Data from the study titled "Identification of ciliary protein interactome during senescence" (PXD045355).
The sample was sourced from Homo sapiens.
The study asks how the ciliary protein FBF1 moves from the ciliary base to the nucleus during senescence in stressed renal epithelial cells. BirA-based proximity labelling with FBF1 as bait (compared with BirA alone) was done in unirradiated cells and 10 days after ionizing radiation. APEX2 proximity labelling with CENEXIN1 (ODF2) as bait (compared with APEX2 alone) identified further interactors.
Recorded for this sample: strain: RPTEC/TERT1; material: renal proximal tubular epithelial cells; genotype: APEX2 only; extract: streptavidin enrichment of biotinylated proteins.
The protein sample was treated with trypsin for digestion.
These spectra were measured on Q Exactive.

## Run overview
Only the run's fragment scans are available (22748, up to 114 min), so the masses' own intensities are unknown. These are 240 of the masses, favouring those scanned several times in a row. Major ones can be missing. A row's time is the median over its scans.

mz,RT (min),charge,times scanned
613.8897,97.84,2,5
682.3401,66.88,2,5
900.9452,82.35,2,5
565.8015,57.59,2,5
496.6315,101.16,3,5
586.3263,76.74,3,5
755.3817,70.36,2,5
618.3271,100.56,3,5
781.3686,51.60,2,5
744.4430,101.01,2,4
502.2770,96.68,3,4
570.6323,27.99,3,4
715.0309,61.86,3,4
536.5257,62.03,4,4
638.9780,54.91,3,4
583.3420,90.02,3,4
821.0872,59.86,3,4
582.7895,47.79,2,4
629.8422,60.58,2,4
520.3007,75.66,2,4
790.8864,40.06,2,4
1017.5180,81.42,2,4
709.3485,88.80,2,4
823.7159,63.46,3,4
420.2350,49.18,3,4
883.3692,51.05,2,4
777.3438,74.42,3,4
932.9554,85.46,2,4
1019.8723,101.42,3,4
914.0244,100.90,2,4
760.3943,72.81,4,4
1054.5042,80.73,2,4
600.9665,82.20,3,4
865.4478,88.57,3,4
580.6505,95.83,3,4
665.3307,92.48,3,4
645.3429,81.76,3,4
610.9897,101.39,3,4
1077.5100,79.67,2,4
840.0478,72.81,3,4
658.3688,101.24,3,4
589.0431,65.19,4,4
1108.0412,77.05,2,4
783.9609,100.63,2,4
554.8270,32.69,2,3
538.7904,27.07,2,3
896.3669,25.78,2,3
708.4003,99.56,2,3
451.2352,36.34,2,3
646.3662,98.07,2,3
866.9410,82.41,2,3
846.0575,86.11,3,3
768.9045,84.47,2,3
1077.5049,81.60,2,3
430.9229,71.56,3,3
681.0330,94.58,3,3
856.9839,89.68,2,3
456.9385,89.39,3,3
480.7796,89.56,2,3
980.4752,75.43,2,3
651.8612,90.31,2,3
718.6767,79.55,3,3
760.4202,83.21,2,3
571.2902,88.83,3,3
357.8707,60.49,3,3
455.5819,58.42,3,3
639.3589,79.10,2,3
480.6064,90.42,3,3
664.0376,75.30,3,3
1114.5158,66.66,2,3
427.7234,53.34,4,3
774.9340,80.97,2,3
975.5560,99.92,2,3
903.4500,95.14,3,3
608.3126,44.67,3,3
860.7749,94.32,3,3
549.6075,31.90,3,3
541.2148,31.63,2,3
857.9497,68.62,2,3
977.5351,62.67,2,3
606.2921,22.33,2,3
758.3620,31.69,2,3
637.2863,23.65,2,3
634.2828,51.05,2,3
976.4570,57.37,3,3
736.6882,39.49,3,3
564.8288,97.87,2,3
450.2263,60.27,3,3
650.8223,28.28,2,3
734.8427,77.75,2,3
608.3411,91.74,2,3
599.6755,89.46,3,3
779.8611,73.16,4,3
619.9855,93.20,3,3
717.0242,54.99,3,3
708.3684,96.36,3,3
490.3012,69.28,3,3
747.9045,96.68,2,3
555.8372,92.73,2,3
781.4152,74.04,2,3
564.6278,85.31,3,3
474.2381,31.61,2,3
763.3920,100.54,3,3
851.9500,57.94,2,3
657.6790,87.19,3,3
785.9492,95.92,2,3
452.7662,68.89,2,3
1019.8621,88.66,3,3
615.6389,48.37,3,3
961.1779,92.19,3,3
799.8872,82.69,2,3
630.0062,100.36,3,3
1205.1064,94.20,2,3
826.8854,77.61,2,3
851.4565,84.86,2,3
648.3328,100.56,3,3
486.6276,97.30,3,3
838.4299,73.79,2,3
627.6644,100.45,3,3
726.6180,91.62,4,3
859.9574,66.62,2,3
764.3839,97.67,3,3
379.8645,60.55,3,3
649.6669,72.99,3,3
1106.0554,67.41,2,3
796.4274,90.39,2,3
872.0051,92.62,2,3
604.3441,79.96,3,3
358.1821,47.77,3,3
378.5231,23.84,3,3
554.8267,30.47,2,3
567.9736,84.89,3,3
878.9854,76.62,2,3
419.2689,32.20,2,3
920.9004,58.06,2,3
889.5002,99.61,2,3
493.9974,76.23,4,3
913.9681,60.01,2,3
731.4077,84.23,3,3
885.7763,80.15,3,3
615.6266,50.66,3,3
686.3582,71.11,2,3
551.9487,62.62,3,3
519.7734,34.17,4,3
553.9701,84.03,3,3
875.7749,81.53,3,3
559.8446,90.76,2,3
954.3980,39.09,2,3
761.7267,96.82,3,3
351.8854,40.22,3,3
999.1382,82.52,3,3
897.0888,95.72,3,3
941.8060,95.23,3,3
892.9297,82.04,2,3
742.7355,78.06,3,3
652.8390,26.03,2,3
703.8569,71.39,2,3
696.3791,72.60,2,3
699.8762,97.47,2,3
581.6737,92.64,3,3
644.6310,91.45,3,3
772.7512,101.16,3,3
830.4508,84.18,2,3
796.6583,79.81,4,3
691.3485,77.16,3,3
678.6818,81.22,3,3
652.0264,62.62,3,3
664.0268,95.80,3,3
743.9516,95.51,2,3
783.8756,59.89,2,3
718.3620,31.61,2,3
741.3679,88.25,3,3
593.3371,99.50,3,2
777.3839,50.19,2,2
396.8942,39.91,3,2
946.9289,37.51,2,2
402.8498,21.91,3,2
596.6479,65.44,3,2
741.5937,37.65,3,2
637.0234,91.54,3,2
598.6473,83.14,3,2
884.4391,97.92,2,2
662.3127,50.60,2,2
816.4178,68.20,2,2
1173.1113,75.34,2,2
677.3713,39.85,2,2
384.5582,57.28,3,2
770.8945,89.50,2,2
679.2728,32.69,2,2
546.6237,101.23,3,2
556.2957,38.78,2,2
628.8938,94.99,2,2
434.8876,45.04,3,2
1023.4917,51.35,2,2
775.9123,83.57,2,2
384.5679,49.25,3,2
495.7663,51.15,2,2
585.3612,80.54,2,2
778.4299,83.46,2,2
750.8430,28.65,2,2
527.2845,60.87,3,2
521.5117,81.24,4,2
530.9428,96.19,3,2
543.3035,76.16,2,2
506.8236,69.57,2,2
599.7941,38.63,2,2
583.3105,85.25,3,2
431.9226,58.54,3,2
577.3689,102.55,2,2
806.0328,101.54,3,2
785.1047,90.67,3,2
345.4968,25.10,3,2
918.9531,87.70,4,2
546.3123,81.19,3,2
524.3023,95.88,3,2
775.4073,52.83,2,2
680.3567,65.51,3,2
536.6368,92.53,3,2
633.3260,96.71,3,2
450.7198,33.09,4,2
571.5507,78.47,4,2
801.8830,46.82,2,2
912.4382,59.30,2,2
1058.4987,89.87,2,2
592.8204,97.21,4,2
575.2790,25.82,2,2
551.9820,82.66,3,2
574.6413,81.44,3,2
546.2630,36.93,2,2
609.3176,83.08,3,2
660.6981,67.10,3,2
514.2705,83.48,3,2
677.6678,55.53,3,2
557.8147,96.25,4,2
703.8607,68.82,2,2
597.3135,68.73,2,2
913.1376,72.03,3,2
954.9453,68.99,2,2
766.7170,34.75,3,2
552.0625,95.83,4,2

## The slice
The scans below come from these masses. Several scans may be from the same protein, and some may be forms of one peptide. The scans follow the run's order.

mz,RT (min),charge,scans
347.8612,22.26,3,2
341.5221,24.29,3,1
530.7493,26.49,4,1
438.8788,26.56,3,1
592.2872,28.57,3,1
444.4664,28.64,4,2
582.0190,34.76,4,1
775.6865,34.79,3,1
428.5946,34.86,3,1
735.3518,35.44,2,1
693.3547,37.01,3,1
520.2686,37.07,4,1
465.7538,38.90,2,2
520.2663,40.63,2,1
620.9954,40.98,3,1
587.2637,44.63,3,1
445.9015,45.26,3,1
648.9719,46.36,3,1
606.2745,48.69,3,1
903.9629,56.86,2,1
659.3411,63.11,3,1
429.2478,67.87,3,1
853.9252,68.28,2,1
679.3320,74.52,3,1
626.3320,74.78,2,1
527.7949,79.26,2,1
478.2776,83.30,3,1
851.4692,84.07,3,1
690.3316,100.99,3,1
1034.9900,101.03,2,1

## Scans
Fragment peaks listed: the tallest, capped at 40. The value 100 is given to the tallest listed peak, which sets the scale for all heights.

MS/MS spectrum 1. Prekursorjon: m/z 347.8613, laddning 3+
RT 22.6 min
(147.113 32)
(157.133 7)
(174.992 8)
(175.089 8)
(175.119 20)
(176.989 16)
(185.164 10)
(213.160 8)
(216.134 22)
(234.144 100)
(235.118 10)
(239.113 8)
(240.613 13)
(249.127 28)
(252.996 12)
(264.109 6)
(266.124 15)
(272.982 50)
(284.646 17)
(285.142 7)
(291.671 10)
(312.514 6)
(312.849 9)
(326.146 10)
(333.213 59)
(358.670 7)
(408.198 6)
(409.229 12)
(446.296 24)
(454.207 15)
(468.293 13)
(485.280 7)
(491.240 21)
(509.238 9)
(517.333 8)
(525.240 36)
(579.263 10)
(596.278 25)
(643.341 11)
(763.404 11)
Peptide: STHQAAIVSK [0.99]
Interpreted peaks:
ion	m/z
y2	234.144
y3	333.213
b5	525.240
y1	147.113
b6	596.278
y4	446.296
y2-H2O	216.134
b4	454.207
internal-HQ	266.124
internal-IV-CO	185.164
b3	326.146
y5	517.333
internal-TH	239.113
internal-IV	213.160
internal-HQAA	408.198

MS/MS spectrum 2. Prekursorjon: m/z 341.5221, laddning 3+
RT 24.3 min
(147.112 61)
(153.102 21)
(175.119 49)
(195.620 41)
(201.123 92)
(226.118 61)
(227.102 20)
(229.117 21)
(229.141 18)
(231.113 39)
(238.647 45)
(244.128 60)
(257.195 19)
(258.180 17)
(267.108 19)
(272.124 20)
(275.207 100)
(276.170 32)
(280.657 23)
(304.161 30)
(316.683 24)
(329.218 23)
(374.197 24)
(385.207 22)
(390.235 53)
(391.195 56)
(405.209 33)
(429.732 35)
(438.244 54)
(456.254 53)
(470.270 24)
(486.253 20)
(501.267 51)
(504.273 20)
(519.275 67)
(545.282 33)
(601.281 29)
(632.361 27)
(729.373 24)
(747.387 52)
Peptide: FKDLEDKK [0.99]
Interpreted peaks:
ion	m/z
y2	275.207
internal-DL-CO	201.123
y4	519.275
y1	147.112
b4-NH3++	244.128
b3	391.195
y7++	438.244
y3	390.235
y6	747.387
y4-H2O	501.267
y3++	195.620
y7-NH3++	429.732
b2	276.170
y5	632.361
y5++	316.683
y6++	374.197
y6-H2O	729.373
internal-DL	229.117
internal-KDLE	486.253
y2-H2O	257.195
y2-NH3	258.180

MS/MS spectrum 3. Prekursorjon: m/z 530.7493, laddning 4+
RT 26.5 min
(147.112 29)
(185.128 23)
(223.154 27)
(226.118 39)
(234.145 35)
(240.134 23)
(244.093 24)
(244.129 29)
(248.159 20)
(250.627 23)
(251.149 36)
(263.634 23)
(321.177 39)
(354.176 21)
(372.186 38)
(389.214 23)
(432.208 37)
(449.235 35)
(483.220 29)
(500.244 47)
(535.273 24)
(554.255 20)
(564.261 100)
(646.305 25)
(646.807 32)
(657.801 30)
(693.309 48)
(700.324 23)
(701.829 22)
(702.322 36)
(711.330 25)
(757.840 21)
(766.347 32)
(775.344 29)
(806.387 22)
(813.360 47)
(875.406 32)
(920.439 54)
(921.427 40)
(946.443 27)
Peptide: DKQQAEENEKNLEDQSSK [0.99]
Interpreted peaks:
ion	m/z
y5	564.261
y8	920.439
y6	693.309
b4	500.244
y3	321.177
b2-H2O	226.118
b3	372.186
y4-NH3	432.208
y12-NH3++	702.322
y2	234.145
y4	449.235
y13-H2O++	766.347
y11++ M+1	646.807
b11++	657.801
b2	244.129
y1	147.112
b4-NH3	483.220
y13++	775.344
y11++	646.305
internal-EN	244.093
b4++	250.627
b6	700.324
y12-H2O++	701.829
y7	806.387
b3-H2O	354.176
b5-NH3	554.255

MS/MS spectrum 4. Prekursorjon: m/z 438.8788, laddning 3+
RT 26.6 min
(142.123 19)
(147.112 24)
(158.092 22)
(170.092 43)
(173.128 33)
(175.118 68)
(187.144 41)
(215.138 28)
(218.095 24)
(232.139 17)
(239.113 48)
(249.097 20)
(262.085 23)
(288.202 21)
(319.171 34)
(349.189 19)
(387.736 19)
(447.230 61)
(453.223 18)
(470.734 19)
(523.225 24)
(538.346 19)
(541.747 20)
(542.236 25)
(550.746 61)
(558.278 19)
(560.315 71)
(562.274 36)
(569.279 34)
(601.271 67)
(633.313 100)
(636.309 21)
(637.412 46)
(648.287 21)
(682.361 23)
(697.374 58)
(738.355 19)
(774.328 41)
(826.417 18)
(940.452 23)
Peptide: LTC[Carbamidomethyl]NEHLQSGR [0.99]
Interpreted peaks:
ion	m/z
y5	560.315
y1	175.118
y10++	601.271
y4	447.230
y9++	550.746
y6	697.374
a2	187.144
y3	319.171
b2	215.138
y9-NH3++	542.236
y8	940.452
internal-TC[Carbamidomethyl]	262.085
y1-NH3	158.092
y9-H2O++	541.747
y6++	349.189
y8++	470.734
y7	826.417
y2	232.139

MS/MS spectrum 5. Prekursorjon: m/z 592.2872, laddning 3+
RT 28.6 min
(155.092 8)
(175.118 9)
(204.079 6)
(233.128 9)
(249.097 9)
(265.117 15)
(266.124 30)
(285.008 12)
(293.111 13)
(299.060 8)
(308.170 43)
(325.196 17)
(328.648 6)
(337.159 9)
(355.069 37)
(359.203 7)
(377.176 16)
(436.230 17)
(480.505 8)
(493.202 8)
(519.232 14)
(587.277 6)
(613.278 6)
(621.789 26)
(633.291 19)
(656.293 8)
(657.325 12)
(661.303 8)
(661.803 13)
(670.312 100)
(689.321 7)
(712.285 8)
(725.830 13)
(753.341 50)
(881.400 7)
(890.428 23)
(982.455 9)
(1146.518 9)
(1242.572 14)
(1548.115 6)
Peptide: VAHQPPYTQPHC[Carbamidomethyl]SPR [0.99]
Interpreted peaks:
ion	m/z
y11++	670.312
y6	753.341
b3	308.170
internal-HQ	266.124
y10++	621.789
b4	436.230
y6++	377.176
internal-YT	265.117
y4	519.232
y10	1242.572
y11-NH3++	661.803
y12-NH3++	725.830
y8	982.455
internal-AHQ	337.159
y1	175.118
y11-H2O++	661.303
y5	656.293
y3	359.203
y7	881.400
y5++	328.648
y10-NH3++	613.278
internal-PPYTQ	587.277

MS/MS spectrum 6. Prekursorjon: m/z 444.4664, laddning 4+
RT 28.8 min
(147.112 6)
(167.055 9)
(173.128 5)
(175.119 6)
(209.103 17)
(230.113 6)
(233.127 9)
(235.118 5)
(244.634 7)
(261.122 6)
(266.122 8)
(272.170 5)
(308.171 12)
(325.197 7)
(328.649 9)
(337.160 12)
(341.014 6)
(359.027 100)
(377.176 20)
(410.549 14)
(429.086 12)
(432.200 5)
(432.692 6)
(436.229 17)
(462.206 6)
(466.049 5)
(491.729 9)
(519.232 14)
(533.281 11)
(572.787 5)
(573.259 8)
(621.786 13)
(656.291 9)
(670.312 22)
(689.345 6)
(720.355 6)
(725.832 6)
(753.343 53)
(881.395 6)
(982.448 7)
The same neutral mass as scan 5, in a different charge state and at about the same time. Recurring here: scan 5's y5, y5++, y6, y6++, y7, y8, y10++ and y11++.
Peptide: VAHQPPYTQPHC[Carbamidomethyl]SPR [0.99]
Interpreted peaks:
ion	m/z
y6	753.343
y11++	670.312
y6++	377.176
b4	436.229
internal-AH	209.103
y4	519.232
y10++	621.786
b3	308.171
internal-AHQ	337.160
b5	533.281
y5	656.291
internal-PY-CO	233.127
y5++	328.649
y8++	491.729
internal-HQ	266.122
y9++	573.259
y8	982.448
internal-TQ	230.113
y7-NH3++	432.692
y7	881.395
y12-NH3++	725.832
internal-PY	261.122
y1	175.119
y7-H2O++	432.200
y2	272.170
internal-PH	235.118

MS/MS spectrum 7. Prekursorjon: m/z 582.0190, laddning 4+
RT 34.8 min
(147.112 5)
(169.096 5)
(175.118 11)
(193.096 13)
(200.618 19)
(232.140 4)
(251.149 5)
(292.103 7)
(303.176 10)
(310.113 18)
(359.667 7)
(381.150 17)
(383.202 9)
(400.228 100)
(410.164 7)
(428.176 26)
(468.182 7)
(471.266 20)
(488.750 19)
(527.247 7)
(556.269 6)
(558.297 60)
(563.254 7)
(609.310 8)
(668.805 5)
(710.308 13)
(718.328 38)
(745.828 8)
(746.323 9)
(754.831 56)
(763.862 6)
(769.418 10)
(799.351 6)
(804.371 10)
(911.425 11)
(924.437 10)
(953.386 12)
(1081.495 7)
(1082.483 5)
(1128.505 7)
Peptide: GDHASLENEKPGTGDVC[Carbamidomethyl]SAPAGR [0.99]
Interpreted peaks:
ion	m/z
y4	400.228
y6	558.297
b15++	754.831
y7	718.328
internal-PGTGD	428.176
y5	471.266
y4++	200.618
b3	310.113
b4	381.150
b7	710.308
b9	953.386
y1	175.118
b16++	804.371
y3	303.176
y4-NH3	383.202
b15-NH3++	746.323
b15-H2O++	745.828
b3-H2O	292.103
b5	468.182
b6-H2O	563.254
b10	1081.495
internal-PGTGDV	527.247
y7++	359.667
b13++	668.805
internal-AP	169.096
y2	232.140

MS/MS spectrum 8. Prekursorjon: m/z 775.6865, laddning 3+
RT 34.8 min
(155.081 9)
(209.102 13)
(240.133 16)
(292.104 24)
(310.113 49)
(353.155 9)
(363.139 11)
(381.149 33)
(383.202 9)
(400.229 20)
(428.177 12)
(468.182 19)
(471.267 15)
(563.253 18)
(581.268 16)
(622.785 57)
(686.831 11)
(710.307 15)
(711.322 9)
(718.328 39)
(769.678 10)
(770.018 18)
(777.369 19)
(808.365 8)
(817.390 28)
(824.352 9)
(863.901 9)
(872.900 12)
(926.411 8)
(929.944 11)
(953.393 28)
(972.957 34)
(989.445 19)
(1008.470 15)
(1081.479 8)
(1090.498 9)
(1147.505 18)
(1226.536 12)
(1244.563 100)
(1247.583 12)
The same neutral mass as scan 7, in a different charge state and at about the same time. The peaks in common include scan 7's b4, b5, b7, b9, b10, y4, y5 and y7.
Peptide: GDHASLENEKPGTGDVC[Carbamidomethyl]SAPAGR [0.99]
Interpreted peaks:
ion	m/z
y13	1244.563
y13++	622.785
b3	310.113
y7	718.328
y19++	972.957
b4	381.149
y8	817.390
b9	953.393
b3-H2O	292.104
y4	400.229
y10	989.445
b5	468.182
precursor-NH3+++	770.018
y12	1147.505
b6-H2O	563.253
internal-APA	240.133
b6	581.268
b7	710.307
y5	471.267
y20++	1008.470
internal-HA	209.102
y17++	872.900
y13-H2O	1226.536
internal-PGTGD	428.177
y14++	686.831
b4-H2O	363.139
precursor-H2O+++	769.678
a4	353.155
y17-H2O++	863.901
b8	824.352
y4-NH3	383.202
y11	1090.498
internal-PG	155.081
b10	1081.479
y16++	808.365

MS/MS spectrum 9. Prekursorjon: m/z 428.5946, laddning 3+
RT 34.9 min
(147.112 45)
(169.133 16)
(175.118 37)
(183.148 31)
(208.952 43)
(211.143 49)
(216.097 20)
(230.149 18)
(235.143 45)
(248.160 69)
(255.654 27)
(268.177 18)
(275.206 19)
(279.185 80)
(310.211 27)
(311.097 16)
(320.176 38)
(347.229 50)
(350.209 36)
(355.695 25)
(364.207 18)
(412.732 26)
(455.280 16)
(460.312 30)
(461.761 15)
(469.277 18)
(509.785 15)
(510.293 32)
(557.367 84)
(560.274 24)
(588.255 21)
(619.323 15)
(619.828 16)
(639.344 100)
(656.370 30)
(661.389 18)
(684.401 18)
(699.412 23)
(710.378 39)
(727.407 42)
Peptide: KRLEEAPLVTK [0.99]
Interpreted peaks:
ion	m/z
b5-NH3	639.344
y5	557.367
y5++	279.185
y2	248.160
y3	347.229
internal-PL	211.143
y1	147.112
b6	727.407
b6-NH3	710.378
b5-NH3++	320.176
b9-NH3++	510.293
internal-PL-CO	183.148
y4	460.312
b5	656.370
b4-NH3++	255.654
internal-PLV	310.211
b7++	412.732
b6-NH3++	355.695
a6	699.412
b8++	469.277
b6++	364.207
y2-H2O	230.149
b2-NH3	268.177

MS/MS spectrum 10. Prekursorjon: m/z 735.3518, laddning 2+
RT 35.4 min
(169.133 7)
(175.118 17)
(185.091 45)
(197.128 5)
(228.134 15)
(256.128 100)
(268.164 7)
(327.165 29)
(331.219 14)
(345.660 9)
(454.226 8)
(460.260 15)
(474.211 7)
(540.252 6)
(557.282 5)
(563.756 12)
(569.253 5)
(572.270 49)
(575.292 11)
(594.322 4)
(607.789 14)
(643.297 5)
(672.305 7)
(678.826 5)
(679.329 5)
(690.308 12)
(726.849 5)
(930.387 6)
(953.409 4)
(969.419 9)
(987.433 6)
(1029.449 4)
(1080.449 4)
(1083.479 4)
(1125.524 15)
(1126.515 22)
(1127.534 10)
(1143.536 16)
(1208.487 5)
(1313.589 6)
Peptide: [Acetyl]-AAAAPVAADDDERR [0.99]
Interpreted peaks:
ion	m/z
b3	256.128
y10++	572.270
b2	185.091
b4	327.165
y10-NH3	1126.515
y1	175.118
y10	1143.536
y3	460.260
y10-H2O	1125.524
a3	228.134
y2	331.219
y11++	607.789
y10-NH3++	563.756
y5	690.308
y4	575.292
internal-PVAAD	454.226
internal-APV	268.164
internal-PV-CO	169.133
y8++	474.211
y5-H2O	672.305
y8-NH3	930.387
y13++ M+1	679.329
y13++	678.826
internal-PV	197.128
internal-PVAADD	569.253
y4-H2O	557.282
b7	594.322
y9-NH3	1029.449

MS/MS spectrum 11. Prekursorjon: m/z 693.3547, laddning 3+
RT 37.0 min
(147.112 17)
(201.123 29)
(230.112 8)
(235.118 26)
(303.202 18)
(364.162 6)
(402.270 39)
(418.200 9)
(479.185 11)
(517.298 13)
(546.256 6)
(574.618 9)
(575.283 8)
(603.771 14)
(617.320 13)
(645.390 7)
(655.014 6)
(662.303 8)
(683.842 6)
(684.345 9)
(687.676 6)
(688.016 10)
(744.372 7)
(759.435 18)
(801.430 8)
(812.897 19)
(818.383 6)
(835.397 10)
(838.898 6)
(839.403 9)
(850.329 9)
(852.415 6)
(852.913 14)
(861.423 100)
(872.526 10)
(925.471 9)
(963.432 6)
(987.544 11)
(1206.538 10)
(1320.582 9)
Peptide: DLKPHEDQQDINKDVGVK [0.99]
Interpreted peaks:
ion	m/z
y15++	861.423
y4	402.270
a2	201.123
internal-PH	235.118
y14++	812.897
y3	303.202
y7	759.435
y1	147.112
b10++	603.771
y15-NH3++	852.913
y16+++	617.320
y5	517.298
internal-PHED	479.185
y9	987.544
b7	835.397
precursor-NH3+++ M+1	688.016
b10	1206.538
y15+++	574.618
b7++	418.200
y16++	925.471
b14++ M+1	839.403
y6	645.390
y13++	744.372
internal-PHE	364.162
y15-H2O++	852.415
b14++	838.898
precursor-NH3+++	687.676
b9++	546.256
y17+++	655.014

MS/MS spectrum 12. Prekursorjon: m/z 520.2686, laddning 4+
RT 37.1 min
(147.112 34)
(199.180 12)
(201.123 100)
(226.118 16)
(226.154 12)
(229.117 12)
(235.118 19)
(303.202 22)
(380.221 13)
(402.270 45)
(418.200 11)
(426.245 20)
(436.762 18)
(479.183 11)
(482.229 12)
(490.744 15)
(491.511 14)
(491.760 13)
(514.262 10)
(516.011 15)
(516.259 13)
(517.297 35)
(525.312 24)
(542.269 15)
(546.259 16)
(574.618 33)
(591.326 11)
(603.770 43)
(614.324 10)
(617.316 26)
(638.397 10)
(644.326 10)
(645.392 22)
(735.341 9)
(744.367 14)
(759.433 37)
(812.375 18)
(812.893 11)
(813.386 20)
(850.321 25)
The same neutral mass as scan 11, at another charge and at about the same time. Recurring here: that scan's y4, y5, y6, y7, y13++, y14++, y15+++ and y16+++.
Peptide: DLKPHEDQQDINKDVGVK [0.99]
Interpreted peaks:
ion	m/z
a2	201.123
y4	402.270
b10++	603.770
y7	759.433
y5	517.297
y1	147.112
y15+++	574.618
y16+++	617.316
y3	303.202
y6	645.392
internal-PH	235.118
y8++	436.762
b9++	546.259
precursor-NH3++++	516.011
y14+++	542.269
y17++++	491.511
y13++	744.367
y17++++ M+1	491.760
y7++	380.221
precursor-NH3++++ M+1	516.259
b2	229.117
internal-KP	226.154
b8++	482.229
b5	591.326
b7++	418.200
y14++	812.893

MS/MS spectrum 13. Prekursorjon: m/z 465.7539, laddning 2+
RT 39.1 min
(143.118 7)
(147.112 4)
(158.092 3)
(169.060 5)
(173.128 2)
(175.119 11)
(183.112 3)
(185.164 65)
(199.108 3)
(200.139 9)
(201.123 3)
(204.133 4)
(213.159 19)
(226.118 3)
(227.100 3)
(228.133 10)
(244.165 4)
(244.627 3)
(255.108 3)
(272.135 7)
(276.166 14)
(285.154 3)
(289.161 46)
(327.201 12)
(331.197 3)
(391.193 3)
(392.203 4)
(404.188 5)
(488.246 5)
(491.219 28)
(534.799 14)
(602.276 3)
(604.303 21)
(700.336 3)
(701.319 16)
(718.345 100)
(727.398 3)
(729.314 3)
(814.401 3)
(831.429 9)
Peptide: VINLSDNR [0.85]; or VLNLSDNR [0.15]
Mass alone cannot separate the I and L versions.
Interpreted peaks, assuming the first:
ion	m/z
y6	718.345
a2	185.164
y2	289.161
y4	491.219
y5	604.303
b2	213.159
y6-NH3	701.319
b3	327.201
y1	175.119
internal-IN	228.133
y7	831.429
internal-IN-CO	200.139
y2-NH3	272.135
y3	404.188
y1-NH3	158.092
internal-LS	201.123
y7-NH3	814.401
y6-H2O	700.336
internal-LS-H2O	183.112
internal-LS-CO	173.128

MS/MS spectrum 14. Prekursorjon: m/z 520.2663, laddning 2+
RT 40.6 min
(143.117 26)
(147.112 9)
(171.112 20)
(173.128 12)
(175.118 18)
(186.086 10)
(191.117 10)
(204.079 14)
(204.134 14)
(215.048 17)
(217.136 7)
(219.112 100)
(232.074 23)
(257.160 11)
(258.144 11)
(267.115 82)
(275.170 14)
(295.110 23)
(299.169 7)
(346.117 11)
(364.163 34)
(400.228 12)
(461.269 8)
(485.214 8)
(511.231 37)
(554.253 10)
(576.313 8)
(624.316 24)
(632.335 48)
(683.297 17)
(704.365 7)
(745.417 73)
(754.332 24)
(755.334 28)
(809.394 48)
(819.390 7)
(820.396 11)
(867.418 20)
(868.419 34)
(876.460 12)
Peptide: YMIGNSVQK [0.99]
Interpreted peaks:
ion	m/z
a2	267.115
y7	745.417
y6	632.335
b2	295.110
y2	275.170
y8	876.460
y2-NH3	258.144
y2-H2O	257.160
y1	147.112
y4	461.269

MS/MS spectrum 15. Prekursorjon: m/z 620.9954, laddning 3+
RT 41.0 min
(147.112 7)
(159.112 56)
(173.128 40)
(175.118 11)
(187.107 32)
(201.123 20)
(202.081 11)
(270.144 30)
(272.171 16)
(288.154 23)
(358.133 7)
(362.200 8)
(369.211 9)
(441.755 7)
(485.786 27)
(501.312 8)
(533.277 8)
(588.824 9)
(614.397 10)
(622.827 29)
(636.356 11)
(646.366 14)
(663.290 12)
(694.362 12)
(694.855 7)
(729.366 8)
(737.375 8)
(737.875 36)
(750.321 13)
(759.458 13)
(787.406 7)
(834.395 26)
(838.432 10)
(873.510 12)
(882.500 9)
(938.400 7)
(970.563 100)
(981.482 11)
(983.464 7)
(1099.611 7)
Peptide: SVTVSSNSEPSTALTKPR [0.99]
Interpreted peaks:
ion	m/z
y9	970.563
a2	159.112
internal-VT-CO	173.128
y14++	737.875
b2	187.107
b3-H2O	270.144
y9++	485.786
b3	288.154
internal-VT	201.123
y2	272.171
y8	873.510
y13++	694.362
y1	175.118
internal-SN	202.081
y5	614.397
b4-H2O	369.211
y4	501.312
y14-NH3++	729.366
y15++	787.406
y10	1099.611

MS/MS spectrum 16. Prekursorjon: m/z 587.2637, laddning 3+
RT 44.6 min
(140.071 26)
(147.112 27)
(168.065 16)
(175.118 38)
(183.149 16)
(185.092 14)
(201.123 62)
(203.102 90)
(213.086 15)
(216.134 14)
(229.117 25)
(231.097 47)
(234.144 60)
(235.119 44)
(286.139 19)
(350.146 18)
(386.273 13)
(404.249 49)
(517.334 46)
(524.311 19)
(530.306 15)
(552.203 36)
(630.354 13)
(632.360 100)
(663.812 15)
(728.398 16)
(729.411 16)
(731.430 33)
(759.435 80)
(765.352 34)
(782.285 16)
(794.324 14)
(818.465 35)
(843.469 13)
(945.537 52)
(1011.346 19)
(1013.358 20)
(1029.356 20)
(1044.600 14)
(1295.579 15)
Peptide: TEPHDSDC[Carbamidomethyl]SVDLGISK [0.99]
Interpreted peaks:
ion	m/z
y6	632.360
a2	203.102
internal-IS	201.123
y2	234.144
y4	404.249
b2	231.097
y5	517.334
internal-PH	235.119
internal-PHDSD	552.203
y8	818.465
y14++	765.352
y7	731.430
y1	147.112
internal-DL	229.117
b9	1029.356
b9-H2O	1011.346
internal-DLG	286.139
internal-PHD	350.146
b2-H2O	213.086
y12	1295.579
y2-H2O	216.134

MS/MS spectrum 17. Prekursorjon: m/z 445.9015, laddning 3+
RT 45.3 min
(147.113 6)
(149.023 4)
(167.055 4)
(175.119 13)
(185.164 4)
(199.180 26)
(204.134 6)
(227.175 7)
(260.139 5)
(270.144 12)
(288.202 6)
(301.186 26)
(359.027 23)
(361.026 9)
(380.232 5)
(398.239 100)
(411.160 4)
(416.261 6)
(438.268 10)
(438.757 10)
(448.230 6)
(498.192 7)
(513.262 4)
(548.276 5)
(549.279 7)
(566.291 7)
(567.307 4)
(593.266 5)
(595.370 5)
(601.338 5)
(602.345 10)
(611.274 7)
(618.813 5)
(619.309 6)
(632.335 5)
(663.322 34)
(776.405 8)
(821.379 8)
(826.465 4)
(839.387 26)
Peptide: VGSEHSLLDPPGK [0.99]
Interpreted peaks:
ion	m/z
y4	398.239
y3	301.186
y1	147.113
y12++ M+1	619.309
y2	204.134
y12++	618.813
y8	826.465
internal-GSEH	411.160
y5	513.262

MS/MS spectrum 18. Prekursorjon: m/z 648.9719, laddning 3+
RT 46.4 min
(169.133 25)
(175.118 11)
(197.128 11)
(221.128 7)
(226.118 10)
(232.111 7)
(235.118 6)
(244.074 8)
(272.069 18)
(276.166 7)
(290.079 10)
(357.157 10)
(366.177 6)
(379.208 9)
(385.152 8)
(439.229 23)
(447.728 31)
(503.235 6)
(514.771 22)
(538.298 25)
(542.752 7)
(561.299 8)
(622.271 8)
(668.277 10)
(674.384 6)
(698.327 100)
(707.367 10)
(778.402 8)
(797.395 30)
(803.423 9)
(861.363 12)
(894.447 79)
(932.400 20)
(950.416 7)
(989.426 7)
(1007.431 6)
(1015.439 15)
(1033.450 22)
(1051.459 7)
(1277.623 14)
Peptide: EC[Carbamidomethyl]LQHPGGATPVC[Carbamidomethyl]VYTR [0.99]
Interpreted peaks:
ion	m/z
y5	698.327
y7	894.447
y7++	447.728
y6	797.395
internal-PV-CO	169.133
y4	538.298
y3	439.229
b10-H2O	1033.450
b9-H2O	932.400
b2-H2O	272.069
y12	1277.623
b8-H2O	861.363
y1	175.118
internal-PV	197.128
b5	668.277
internal-PVC[Carbamidomethyl]	357.157
b2	290.079
internal-LQH	379.208
b3-H2O	385.152
b10	1051.459
b9	950.416
y2	276.166
internal-HP	235.118

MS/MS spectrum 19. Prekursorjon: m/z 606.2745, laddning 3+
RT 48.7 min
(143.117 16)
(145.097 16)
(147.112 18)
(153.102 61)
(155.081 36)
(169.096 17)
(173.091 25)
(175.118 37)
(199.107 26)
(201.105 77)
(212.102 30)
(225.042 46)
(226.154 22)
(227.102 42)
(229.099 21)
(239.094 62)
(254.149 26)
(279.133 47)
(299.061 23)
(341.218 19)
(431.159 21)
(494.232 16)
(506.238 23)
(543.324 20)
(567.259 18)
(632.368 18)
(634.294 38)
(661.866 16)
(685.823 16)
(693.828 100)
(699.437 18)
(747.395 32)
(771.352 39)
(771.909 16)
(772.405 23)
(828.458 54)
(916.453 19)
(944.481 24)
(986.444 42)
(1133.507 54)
Peptide: PMSDPGVFSQHQAMER [0.90]
Interpreted peaks:
ion	m/z
y12++	693.828
a2	201.105
y9	1133.507
y8	986.444
y6	771.352
y5	634.294
y1	175.118
internal-PGV	254.149
y4	506.238
b2	229.099
b4	431.159
y9++	567.259

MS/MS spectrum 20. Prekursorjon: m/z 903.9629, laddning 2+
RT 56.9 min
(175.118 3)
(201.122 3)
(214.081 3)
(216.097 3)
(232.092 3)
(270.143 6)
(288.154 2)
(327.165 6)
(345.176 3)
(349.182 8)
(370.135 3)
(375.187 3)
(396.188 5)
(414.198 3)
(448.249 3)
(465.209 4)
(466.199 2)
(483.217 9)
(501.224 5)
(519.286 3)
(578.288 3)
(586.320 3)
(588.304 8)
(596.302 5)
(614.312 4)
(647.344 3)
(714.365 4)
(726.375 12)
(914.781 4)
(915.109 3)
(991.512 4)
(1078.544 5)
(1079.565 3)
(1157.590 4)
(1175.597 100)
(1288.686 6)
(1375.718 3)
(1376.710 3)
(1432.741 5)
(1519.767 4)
Peptide: SSISGSLPSSGSLQAVSSR [0.99]
Interpreted peaks:
ion	m/z
y12	1175.597
y3	349.182
y12++	588.304
b3-H2O	270.143
y13	1288.686
y15	1432.741
b6-H2O	501.224
y11	1078.544
y12-H2O	1157.590
y16	1519.767
y10	991.512
b7-H2O	614.312
y14 M+1	1376.710
b4	375.187
y14	1375.718
internal-SGS	232.092
y5	519.286
y4	448.249
y1	175.118
b5-H2O	414.198
internal-SISG	345.176
internal-SGS-H2O	214.081
internal-SI	201.122
y6	647.344
b3	288.154

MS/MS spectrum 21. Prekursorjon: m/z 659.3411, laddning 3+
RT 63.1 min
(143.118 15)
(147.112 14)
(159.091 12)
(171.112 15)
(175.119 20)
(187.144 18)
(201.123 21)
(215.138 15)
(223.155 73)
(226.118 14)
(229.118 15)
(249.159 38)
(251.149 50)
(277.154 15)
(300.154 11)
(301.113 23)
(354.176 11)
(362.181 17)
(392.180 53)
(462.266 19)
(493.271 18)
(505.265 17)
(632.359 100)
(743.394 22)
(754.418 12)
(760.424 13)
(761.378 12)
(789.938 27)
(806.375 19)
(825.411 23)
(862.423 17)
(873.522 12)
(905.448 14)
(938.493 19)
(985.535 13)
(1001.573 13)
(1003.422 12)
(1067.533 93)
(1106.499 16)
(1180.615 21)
Peptide: IYDILSDNGPQQPSTTVK [0.90]
Interpreted peaks:
ion	m/z
y6	632.359
b3	392.180
a2	249.159
y7-NH3	743.394
y9++	493.271
b4	505.265
b2	277.154
y1	147.112
y7	760.424
y9	985.535
internal-PQQ	354.176

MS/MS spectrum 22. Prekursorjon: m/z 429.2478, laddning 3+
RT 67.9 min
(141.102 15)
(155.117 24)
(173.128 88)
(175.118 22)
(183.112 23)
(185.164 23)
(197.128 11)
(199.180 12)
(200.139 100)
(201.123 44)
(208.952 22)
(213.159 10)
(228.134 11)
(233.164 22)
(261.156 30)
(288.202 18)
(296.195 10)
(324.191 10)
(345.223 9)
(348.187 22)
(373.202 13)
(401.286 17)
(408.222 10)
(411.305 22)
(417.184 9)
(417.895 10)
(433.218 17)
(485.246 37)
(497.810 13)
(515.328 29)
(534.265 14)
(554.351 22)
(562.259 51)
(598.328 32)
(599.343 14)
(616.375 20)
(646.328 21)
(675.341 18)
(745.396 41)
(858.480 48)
Peptide: NITVLFLHSNK [0.99]
Interpreted peaks:
ion	m/z
a2	200.139
y7	858.480
y6	745.396
y4	485.246
y5	598.328
y2	261.156
y3	348.187
y6++	373.202
b2	228.134

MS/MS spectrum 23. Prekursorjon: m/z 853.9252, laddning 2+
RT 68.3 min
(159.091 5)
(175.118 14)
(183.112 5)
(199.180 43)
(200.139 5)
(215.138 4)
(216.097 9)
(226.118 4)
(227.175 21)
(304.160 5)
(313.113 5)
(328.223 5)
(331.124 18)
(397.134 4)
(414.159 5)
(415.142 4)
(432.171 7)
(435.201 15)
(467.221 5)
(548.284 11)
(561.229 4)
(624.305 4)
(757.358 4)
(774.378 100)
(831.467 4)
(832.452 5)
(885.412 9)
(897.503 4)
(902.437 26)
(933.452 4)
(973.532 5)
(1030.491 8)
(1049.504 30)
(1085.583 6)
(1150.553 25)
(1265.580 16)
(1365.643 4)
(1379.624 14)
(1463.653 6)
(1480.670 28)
Peptide: LITNDTFQPEIMER [0.99]
Interpreted peaks:
ion	m/z
y6	774.378
a2	199.180
y8	1049.504
y12	1480.670
y7	902.437
y9	1150.553
b2	227.175
internal-TND	331.124
y10	1265.580
y3	435.201
y11	1379.624
y1	175.118
y4	548.284
y7-NH3	885.412
internal-TN	216.097
internal-TNDT	432.171
y12-NH3	1463.653
y2	304.160
internal-TND-H2O	313.113
b3	328.223
y6-NH3	757.358
internal-QP	226.118
internal-IT	215.138

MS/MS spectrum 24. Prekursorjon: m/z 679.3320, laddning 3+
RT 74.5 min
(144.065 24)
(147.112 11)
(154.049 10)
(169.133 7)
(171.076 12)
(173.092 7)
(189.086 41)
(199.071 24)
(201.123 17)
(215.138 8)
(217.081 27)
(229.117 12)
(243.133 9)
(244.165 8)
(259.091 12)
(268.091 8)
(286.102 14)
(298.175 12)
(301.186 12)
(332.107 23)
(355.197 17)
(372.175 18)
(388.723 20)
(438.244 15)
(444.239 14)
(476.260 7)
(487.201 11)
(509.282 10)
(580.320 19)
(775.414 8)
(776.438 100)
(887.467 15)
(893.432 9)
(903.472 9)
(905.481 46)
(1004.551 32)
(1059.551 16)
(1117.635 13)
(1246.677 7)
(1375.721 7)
Peptide: DTSEDIEELVEPVAAHGPK [0.99]
Interpreted peaks:
ion	m/z
y8	776.438
y9	905.481
a2	189.086
y10	1004.551
b2	217.081
b2-H2O	199.071
internal-SED	332.107
y8++	388.723
y6	580.320
internal-IEE	372.175
internal-DI-CO	201.123
y9-H2O	887.467
y4	438.244
y9-H2O++	444.239
b3-H2O	286.102
y11	1117.635
internal-DI	229.117
y3	301.186
internal-EE	259.091
internal-EDIE	487.201
y1	147.112
y5	509.282
internal-IE	243.133
y2	244.165
internal-IE-CO	215.138
y13	1375.721
internal-PVAAH	476.260
y12	1246.677

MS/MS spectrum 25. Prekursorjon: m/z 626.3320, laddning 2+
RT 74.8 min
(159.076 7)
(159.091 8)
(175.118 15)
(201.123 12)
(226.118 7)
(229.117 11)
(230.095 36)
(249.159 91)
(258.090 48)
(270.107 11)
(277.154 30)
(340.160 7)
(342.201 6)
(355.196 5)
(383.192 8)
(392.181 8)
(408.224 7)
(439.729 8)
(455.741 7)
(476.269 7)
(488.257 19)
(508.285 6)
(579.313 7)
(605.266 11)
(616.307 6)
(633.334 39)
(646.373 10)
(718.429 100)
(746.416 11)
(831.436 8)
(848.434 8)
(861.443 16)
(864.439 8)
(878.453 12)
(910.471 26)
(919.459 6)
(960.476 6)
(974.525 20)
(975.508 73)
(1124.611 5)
Peptide: LYPC[Carbamidomethyl]PLFSVR [0.99]
Interpreted peaks:
ion	m/z
y6	718.429
a2	249.159
y8	975.508
internal-PC[Carbamidomethyl]	258.090
internal-PC[Carbamidomethyl]-CO	230.095
b2	277.154
y8++	488.257
y1	175.118
y7	878.453
y7++	439.729
y4	508.285

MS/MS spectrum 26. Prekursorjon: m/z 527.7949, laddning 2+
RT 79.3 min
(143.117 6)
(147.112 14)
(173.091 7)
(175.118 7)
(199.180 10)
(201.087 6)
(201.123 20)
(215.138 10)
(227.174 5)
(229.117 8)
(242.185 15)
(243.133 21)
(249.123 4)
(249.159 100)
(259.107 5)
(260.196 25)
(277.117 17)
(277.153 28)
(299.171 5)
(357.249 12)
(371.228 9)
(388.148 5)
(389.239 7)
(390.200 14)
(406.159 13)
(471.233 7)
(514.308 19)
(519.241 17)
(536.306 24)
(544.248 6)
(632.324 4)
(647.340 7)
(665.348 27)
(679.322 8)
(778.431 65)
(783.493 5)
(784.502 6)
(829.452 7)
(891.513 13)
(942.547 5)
Peptide: YLIEFELK [0.99]
Interpreted peaks:
ion	m/z
a2	249.159
y6	778.431
b2	277.153
y5	665.348
y2	260.196
y4	536.306
internal-IE	243.133
internal-IEFE	519.241
internal-EF	277.117
y2-H2O	242.185
internal-IEF	390.200
y1	147.112
y7	891.513
internal-EFE	406.159
internal-LI-CO	199.180
internal-IE-CO	215.138
y3-H2O	371.228
y3	389.239
y5-H2O	647.340
internal-EFE-H2O	388.148
internal-EF-H2O	259.107
internal-LI	227.174
internal-EF-CO	249.123

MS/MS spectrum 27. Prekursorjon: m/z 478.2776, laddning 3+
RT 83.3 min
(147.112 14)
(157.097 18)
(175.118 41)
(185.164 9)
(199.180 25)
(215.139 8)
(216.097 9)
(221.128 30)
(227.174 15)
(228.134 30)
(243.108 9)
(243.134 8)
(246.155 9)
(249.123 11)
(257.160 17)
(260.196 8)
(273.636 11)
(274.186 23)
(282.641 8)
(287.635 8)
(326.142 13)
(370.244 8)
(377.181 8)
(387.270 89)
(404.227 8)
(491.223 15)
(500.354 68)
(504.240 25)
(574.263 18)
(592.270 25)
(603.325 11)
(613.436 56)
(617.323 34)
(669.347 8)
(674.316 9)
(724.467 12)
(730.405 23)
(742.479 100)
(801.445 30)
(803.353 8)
Peptide: TFQNTVELIIVR [0.99]
Interpreted peaks:
ion	m/z
y6	742.479
y3	387.270
y4	500.354
y5	613.436
y1	175.118
a2	221.128
b5	592.270
internal-LI-CO	199.180
y2	274.186
b5-H2O	574.263
y2-NH3	257.160
internal-LI	227.174
b4	491.223
y6-H2O	724.467
b2	249.123
internal-NT	216.097
internal-QN	243.108
b6-NH3	674.316
b3	377.181
internal-EL-CO	215.139
y3-NH3	370.244
internal-EL	243.134
b7-NH3	803.353

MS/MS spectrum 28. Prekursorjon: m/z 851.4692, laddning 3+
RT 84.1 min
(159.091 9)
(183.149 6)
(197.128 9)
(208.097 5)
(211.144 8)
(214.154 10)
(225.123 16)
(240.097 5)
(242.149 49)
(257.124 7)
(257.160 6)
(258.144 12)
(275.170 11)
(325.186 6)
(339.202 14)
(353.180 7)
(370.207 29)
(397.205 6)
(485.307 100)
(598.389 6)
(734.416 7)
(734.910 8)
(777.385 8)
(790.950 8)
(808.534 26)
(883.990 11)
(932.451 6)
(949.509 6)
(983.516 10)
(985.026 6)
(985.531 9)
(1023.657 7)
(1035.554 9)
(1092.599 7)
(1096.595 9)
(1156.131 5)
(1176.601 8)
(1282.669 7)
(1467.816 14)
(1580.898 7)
Peptide: LQQLTAMWLSDNQSKPLIPLQK [0.99]
Interpreted peaks:
ion	m/z
y4	485.307
b2	242.149
b3	370.207
y7	808.534
b2-NH3	225.123
y13	1467.816
internal-PLQ	339.202
y2-NH3	258.144
y15++	883.990
y2	275.170
a2	214.154
y17++ M+1	985.531
y18++	1035.554
W immonium	159.091
y14++	790.950
internal-PL	211.144
b3-NH3	353.180
y13++	734.416
y14	1580.898
y9	1023.657
internal-QQ	257.124
y17++	985.026
y5	598.389
y16++	949.509
y2-H2O	257.160
internal-PL-CO	183.149
y20++	1156.131

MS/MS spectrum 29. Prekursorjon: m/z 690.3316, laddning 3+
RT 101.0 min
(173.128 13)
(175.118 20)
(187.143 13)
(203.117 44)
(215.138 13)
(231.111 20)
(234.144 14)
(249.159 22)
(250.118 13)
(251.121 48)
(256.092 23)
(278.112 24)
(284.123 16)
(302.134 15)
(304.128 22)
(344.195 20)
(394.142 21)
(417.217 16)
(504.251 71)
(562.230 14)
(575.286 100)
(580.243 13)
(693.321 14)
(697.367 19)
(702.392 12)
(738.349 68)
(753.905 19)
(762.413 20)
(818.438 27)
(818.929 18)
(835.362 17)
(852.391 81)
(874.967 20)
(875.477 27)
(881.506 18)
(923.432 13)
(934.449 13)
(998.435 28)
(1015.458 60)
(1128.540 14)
Peptide: FMDSVIFTLYNYASNQR [0.99]
Interpreted peaks:
ion	m/z
y5	575.286
y7	852.391
y4	504.251
y6	738.349
y8	1015.458
a2	251.121
y8-NH3	998.435
internal-YN	278.112
b3	394.142
y1	175.118
y7-NH3	835.362
internal-DSV-H2O	284.123
y3	417.217
internal-DSV	302.134
b5-H2O	562.230
b6	693.321
y9	1128.540
internal-YN-CO	250.118
b8-H2O	923.432
b5	580.243
internal-TL-CO	187.143
internal-TL	215.138

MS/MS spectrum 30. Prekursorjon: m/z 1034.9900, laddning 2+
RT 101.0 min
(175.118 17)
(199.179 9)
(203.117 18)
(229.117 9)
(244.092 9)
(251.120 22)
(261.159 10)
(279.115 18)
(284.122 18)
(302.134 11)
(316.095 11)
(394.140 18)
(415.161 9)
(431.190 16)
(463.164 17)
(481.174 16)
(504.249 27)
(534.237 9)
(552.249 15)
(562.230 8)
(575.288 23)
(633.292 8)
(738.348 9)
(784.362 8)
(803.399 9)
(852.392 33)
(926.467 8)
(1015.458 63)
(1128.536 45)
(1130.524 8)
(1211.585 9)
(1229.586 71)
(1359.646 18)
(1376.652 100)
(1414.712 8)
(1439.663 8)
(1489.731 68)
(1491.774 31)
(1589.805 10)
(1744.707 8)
The same neutral mass as scan 29, in a different charge state and at about the same time. Recurring here: that scan's b3, y1, y4, y5, y6, y7, y8 and y9.
Peptide: FMDSVIFTLYNYASNQR [0.99]
Interpreted peaks:
ion	m/z
y11	1376.652
y10	1229.586
y12	1489.731
y8	1015.458
y9	1128.536
y7	852.392
y4	504.249
y5	575.288
a2	251.120
b2	279.115
internal-DSV-H2O	284.122
b3	394.140
b4-H2O	463.164
y1	175.118
b4	481.174
internal-DSV	302.134
internal-IF	261.159
y6	738.348
y10-H2O	1211.585
b5-H2O	562.230

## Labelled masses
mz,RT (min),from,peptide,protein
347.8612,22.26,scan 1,STHQAAIVSK,CALD1
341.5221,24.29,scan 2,FKDLEDKK,USP14
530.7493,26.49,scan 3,DKQQAEENEKNLEDQSSK,RFTN1
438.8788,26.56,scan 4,LTC[Carbamidomethyl]NEHLQSGR,FGD6
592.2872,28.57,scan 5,VAHQPPYTQPHC[Carbamidomethyl]SPR,ERBIN
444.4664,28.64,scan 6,VAHQPPYTQPHC[Carbamidomethyl]SPR,ERBIN
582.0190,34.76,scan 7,GDHASLENEKPGTGDVC[Carbamidomethyl]SAPAGR,RFTN1
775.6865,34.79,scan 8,GDHASLENEKPGTGDVC[Carbamidomethyl]SAPAGR,RFTN1
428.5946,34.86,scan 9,KRLEEAPLVTK,ASPSCR1
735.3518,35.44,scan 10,[Acetyl]-AAAAPVAADDDERR,RABEP2
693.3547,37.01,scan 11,DLKPHEDQQDINKDVGVK,ERBIN
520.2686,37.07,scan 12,DLKPHEDQQDINKDVGVK,ERBIN
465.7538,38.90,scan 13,VINLSDNR,ERBIN (or a close relative)
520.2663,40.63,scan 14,YMIGNSVQK,ERBIN
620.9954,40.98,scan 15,SVTVSSNSEPSTALTKPR,FGD6
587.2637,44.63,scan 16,TEPHDSDC[Carbamidomethyl]SVDLGISK,ERBIN
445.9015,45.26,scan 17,VGSEHSLLDPPGK,ERBIN
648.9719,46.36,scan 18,EC[Carbamidomethyl]LQHPGGATPVC[Carbamidomethyl]VYTR,ASPSCR1
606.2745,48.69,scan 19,PMSDPGVFSQHQAMER,-
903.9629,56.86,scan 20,SSISGSLPSSGSLQAVSSR,RAB11FIP5
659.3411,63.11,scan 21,IYDILSDNGPQQPSTTVK,ERBIN
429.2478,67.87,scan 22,NITVLFLHSNK,ERBIN
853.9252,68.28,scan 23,LITNDTFQPEIMER,ERBIN
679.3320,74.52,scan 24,DTSEDIEELVEPVAAHGPK,PSMD1
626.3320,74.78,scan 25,LYPC[Carbamidomethyl]PLFSVR,ZFYVE9
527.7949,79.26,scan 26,YLIEFELK,GAPVD1
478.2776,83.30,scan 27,TFQNTVELIIVR,ERBIN
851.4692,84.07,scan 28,LQQLTAMWLSDNQSKPLIPLQK,ERBIN
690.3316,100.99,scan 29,FMDSVIFTLYNYASNQR,IQGAP1
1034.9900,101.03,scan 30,FMDSVIFTLYNYASNQR,IQGAP1

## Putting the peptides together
- Scans 3, 7 and 8: 2 peptides of Raftlin (RFTN1, Q14699). These scans cover residues 195-217 and 470-487 of its 578 residues.
- Scans 4 and 15: 2 peptides of FYVE, RhoGEF and PH domain-containing protein 6 (FGD6, Q6ZV73). These scans cover residues 461-471 and 585-602 of its 1430 residues.
- Scans 5, 6, 11, 12, 13, 14, 16, 17, 21, 22, 23, 27 and 28: 11 peptides of Erbin (ERBIN, Q96RT1). These scans cover residues 346-356, 372-379, 390-411, 517-534, 552-560, 770-783, 836-851, 883-900, 1177-1189, 1298-1312 and 1397-1408 of its 1412 residues. 1 of the peptides could also come from a close relative.
- Scans 9 and 18: 2 peptides of Tether containing UBX domain for GLUT4 (ASPSCR1, Q9BZE9). These scans cover residues 126-142 and 364-374 of its 553 residues.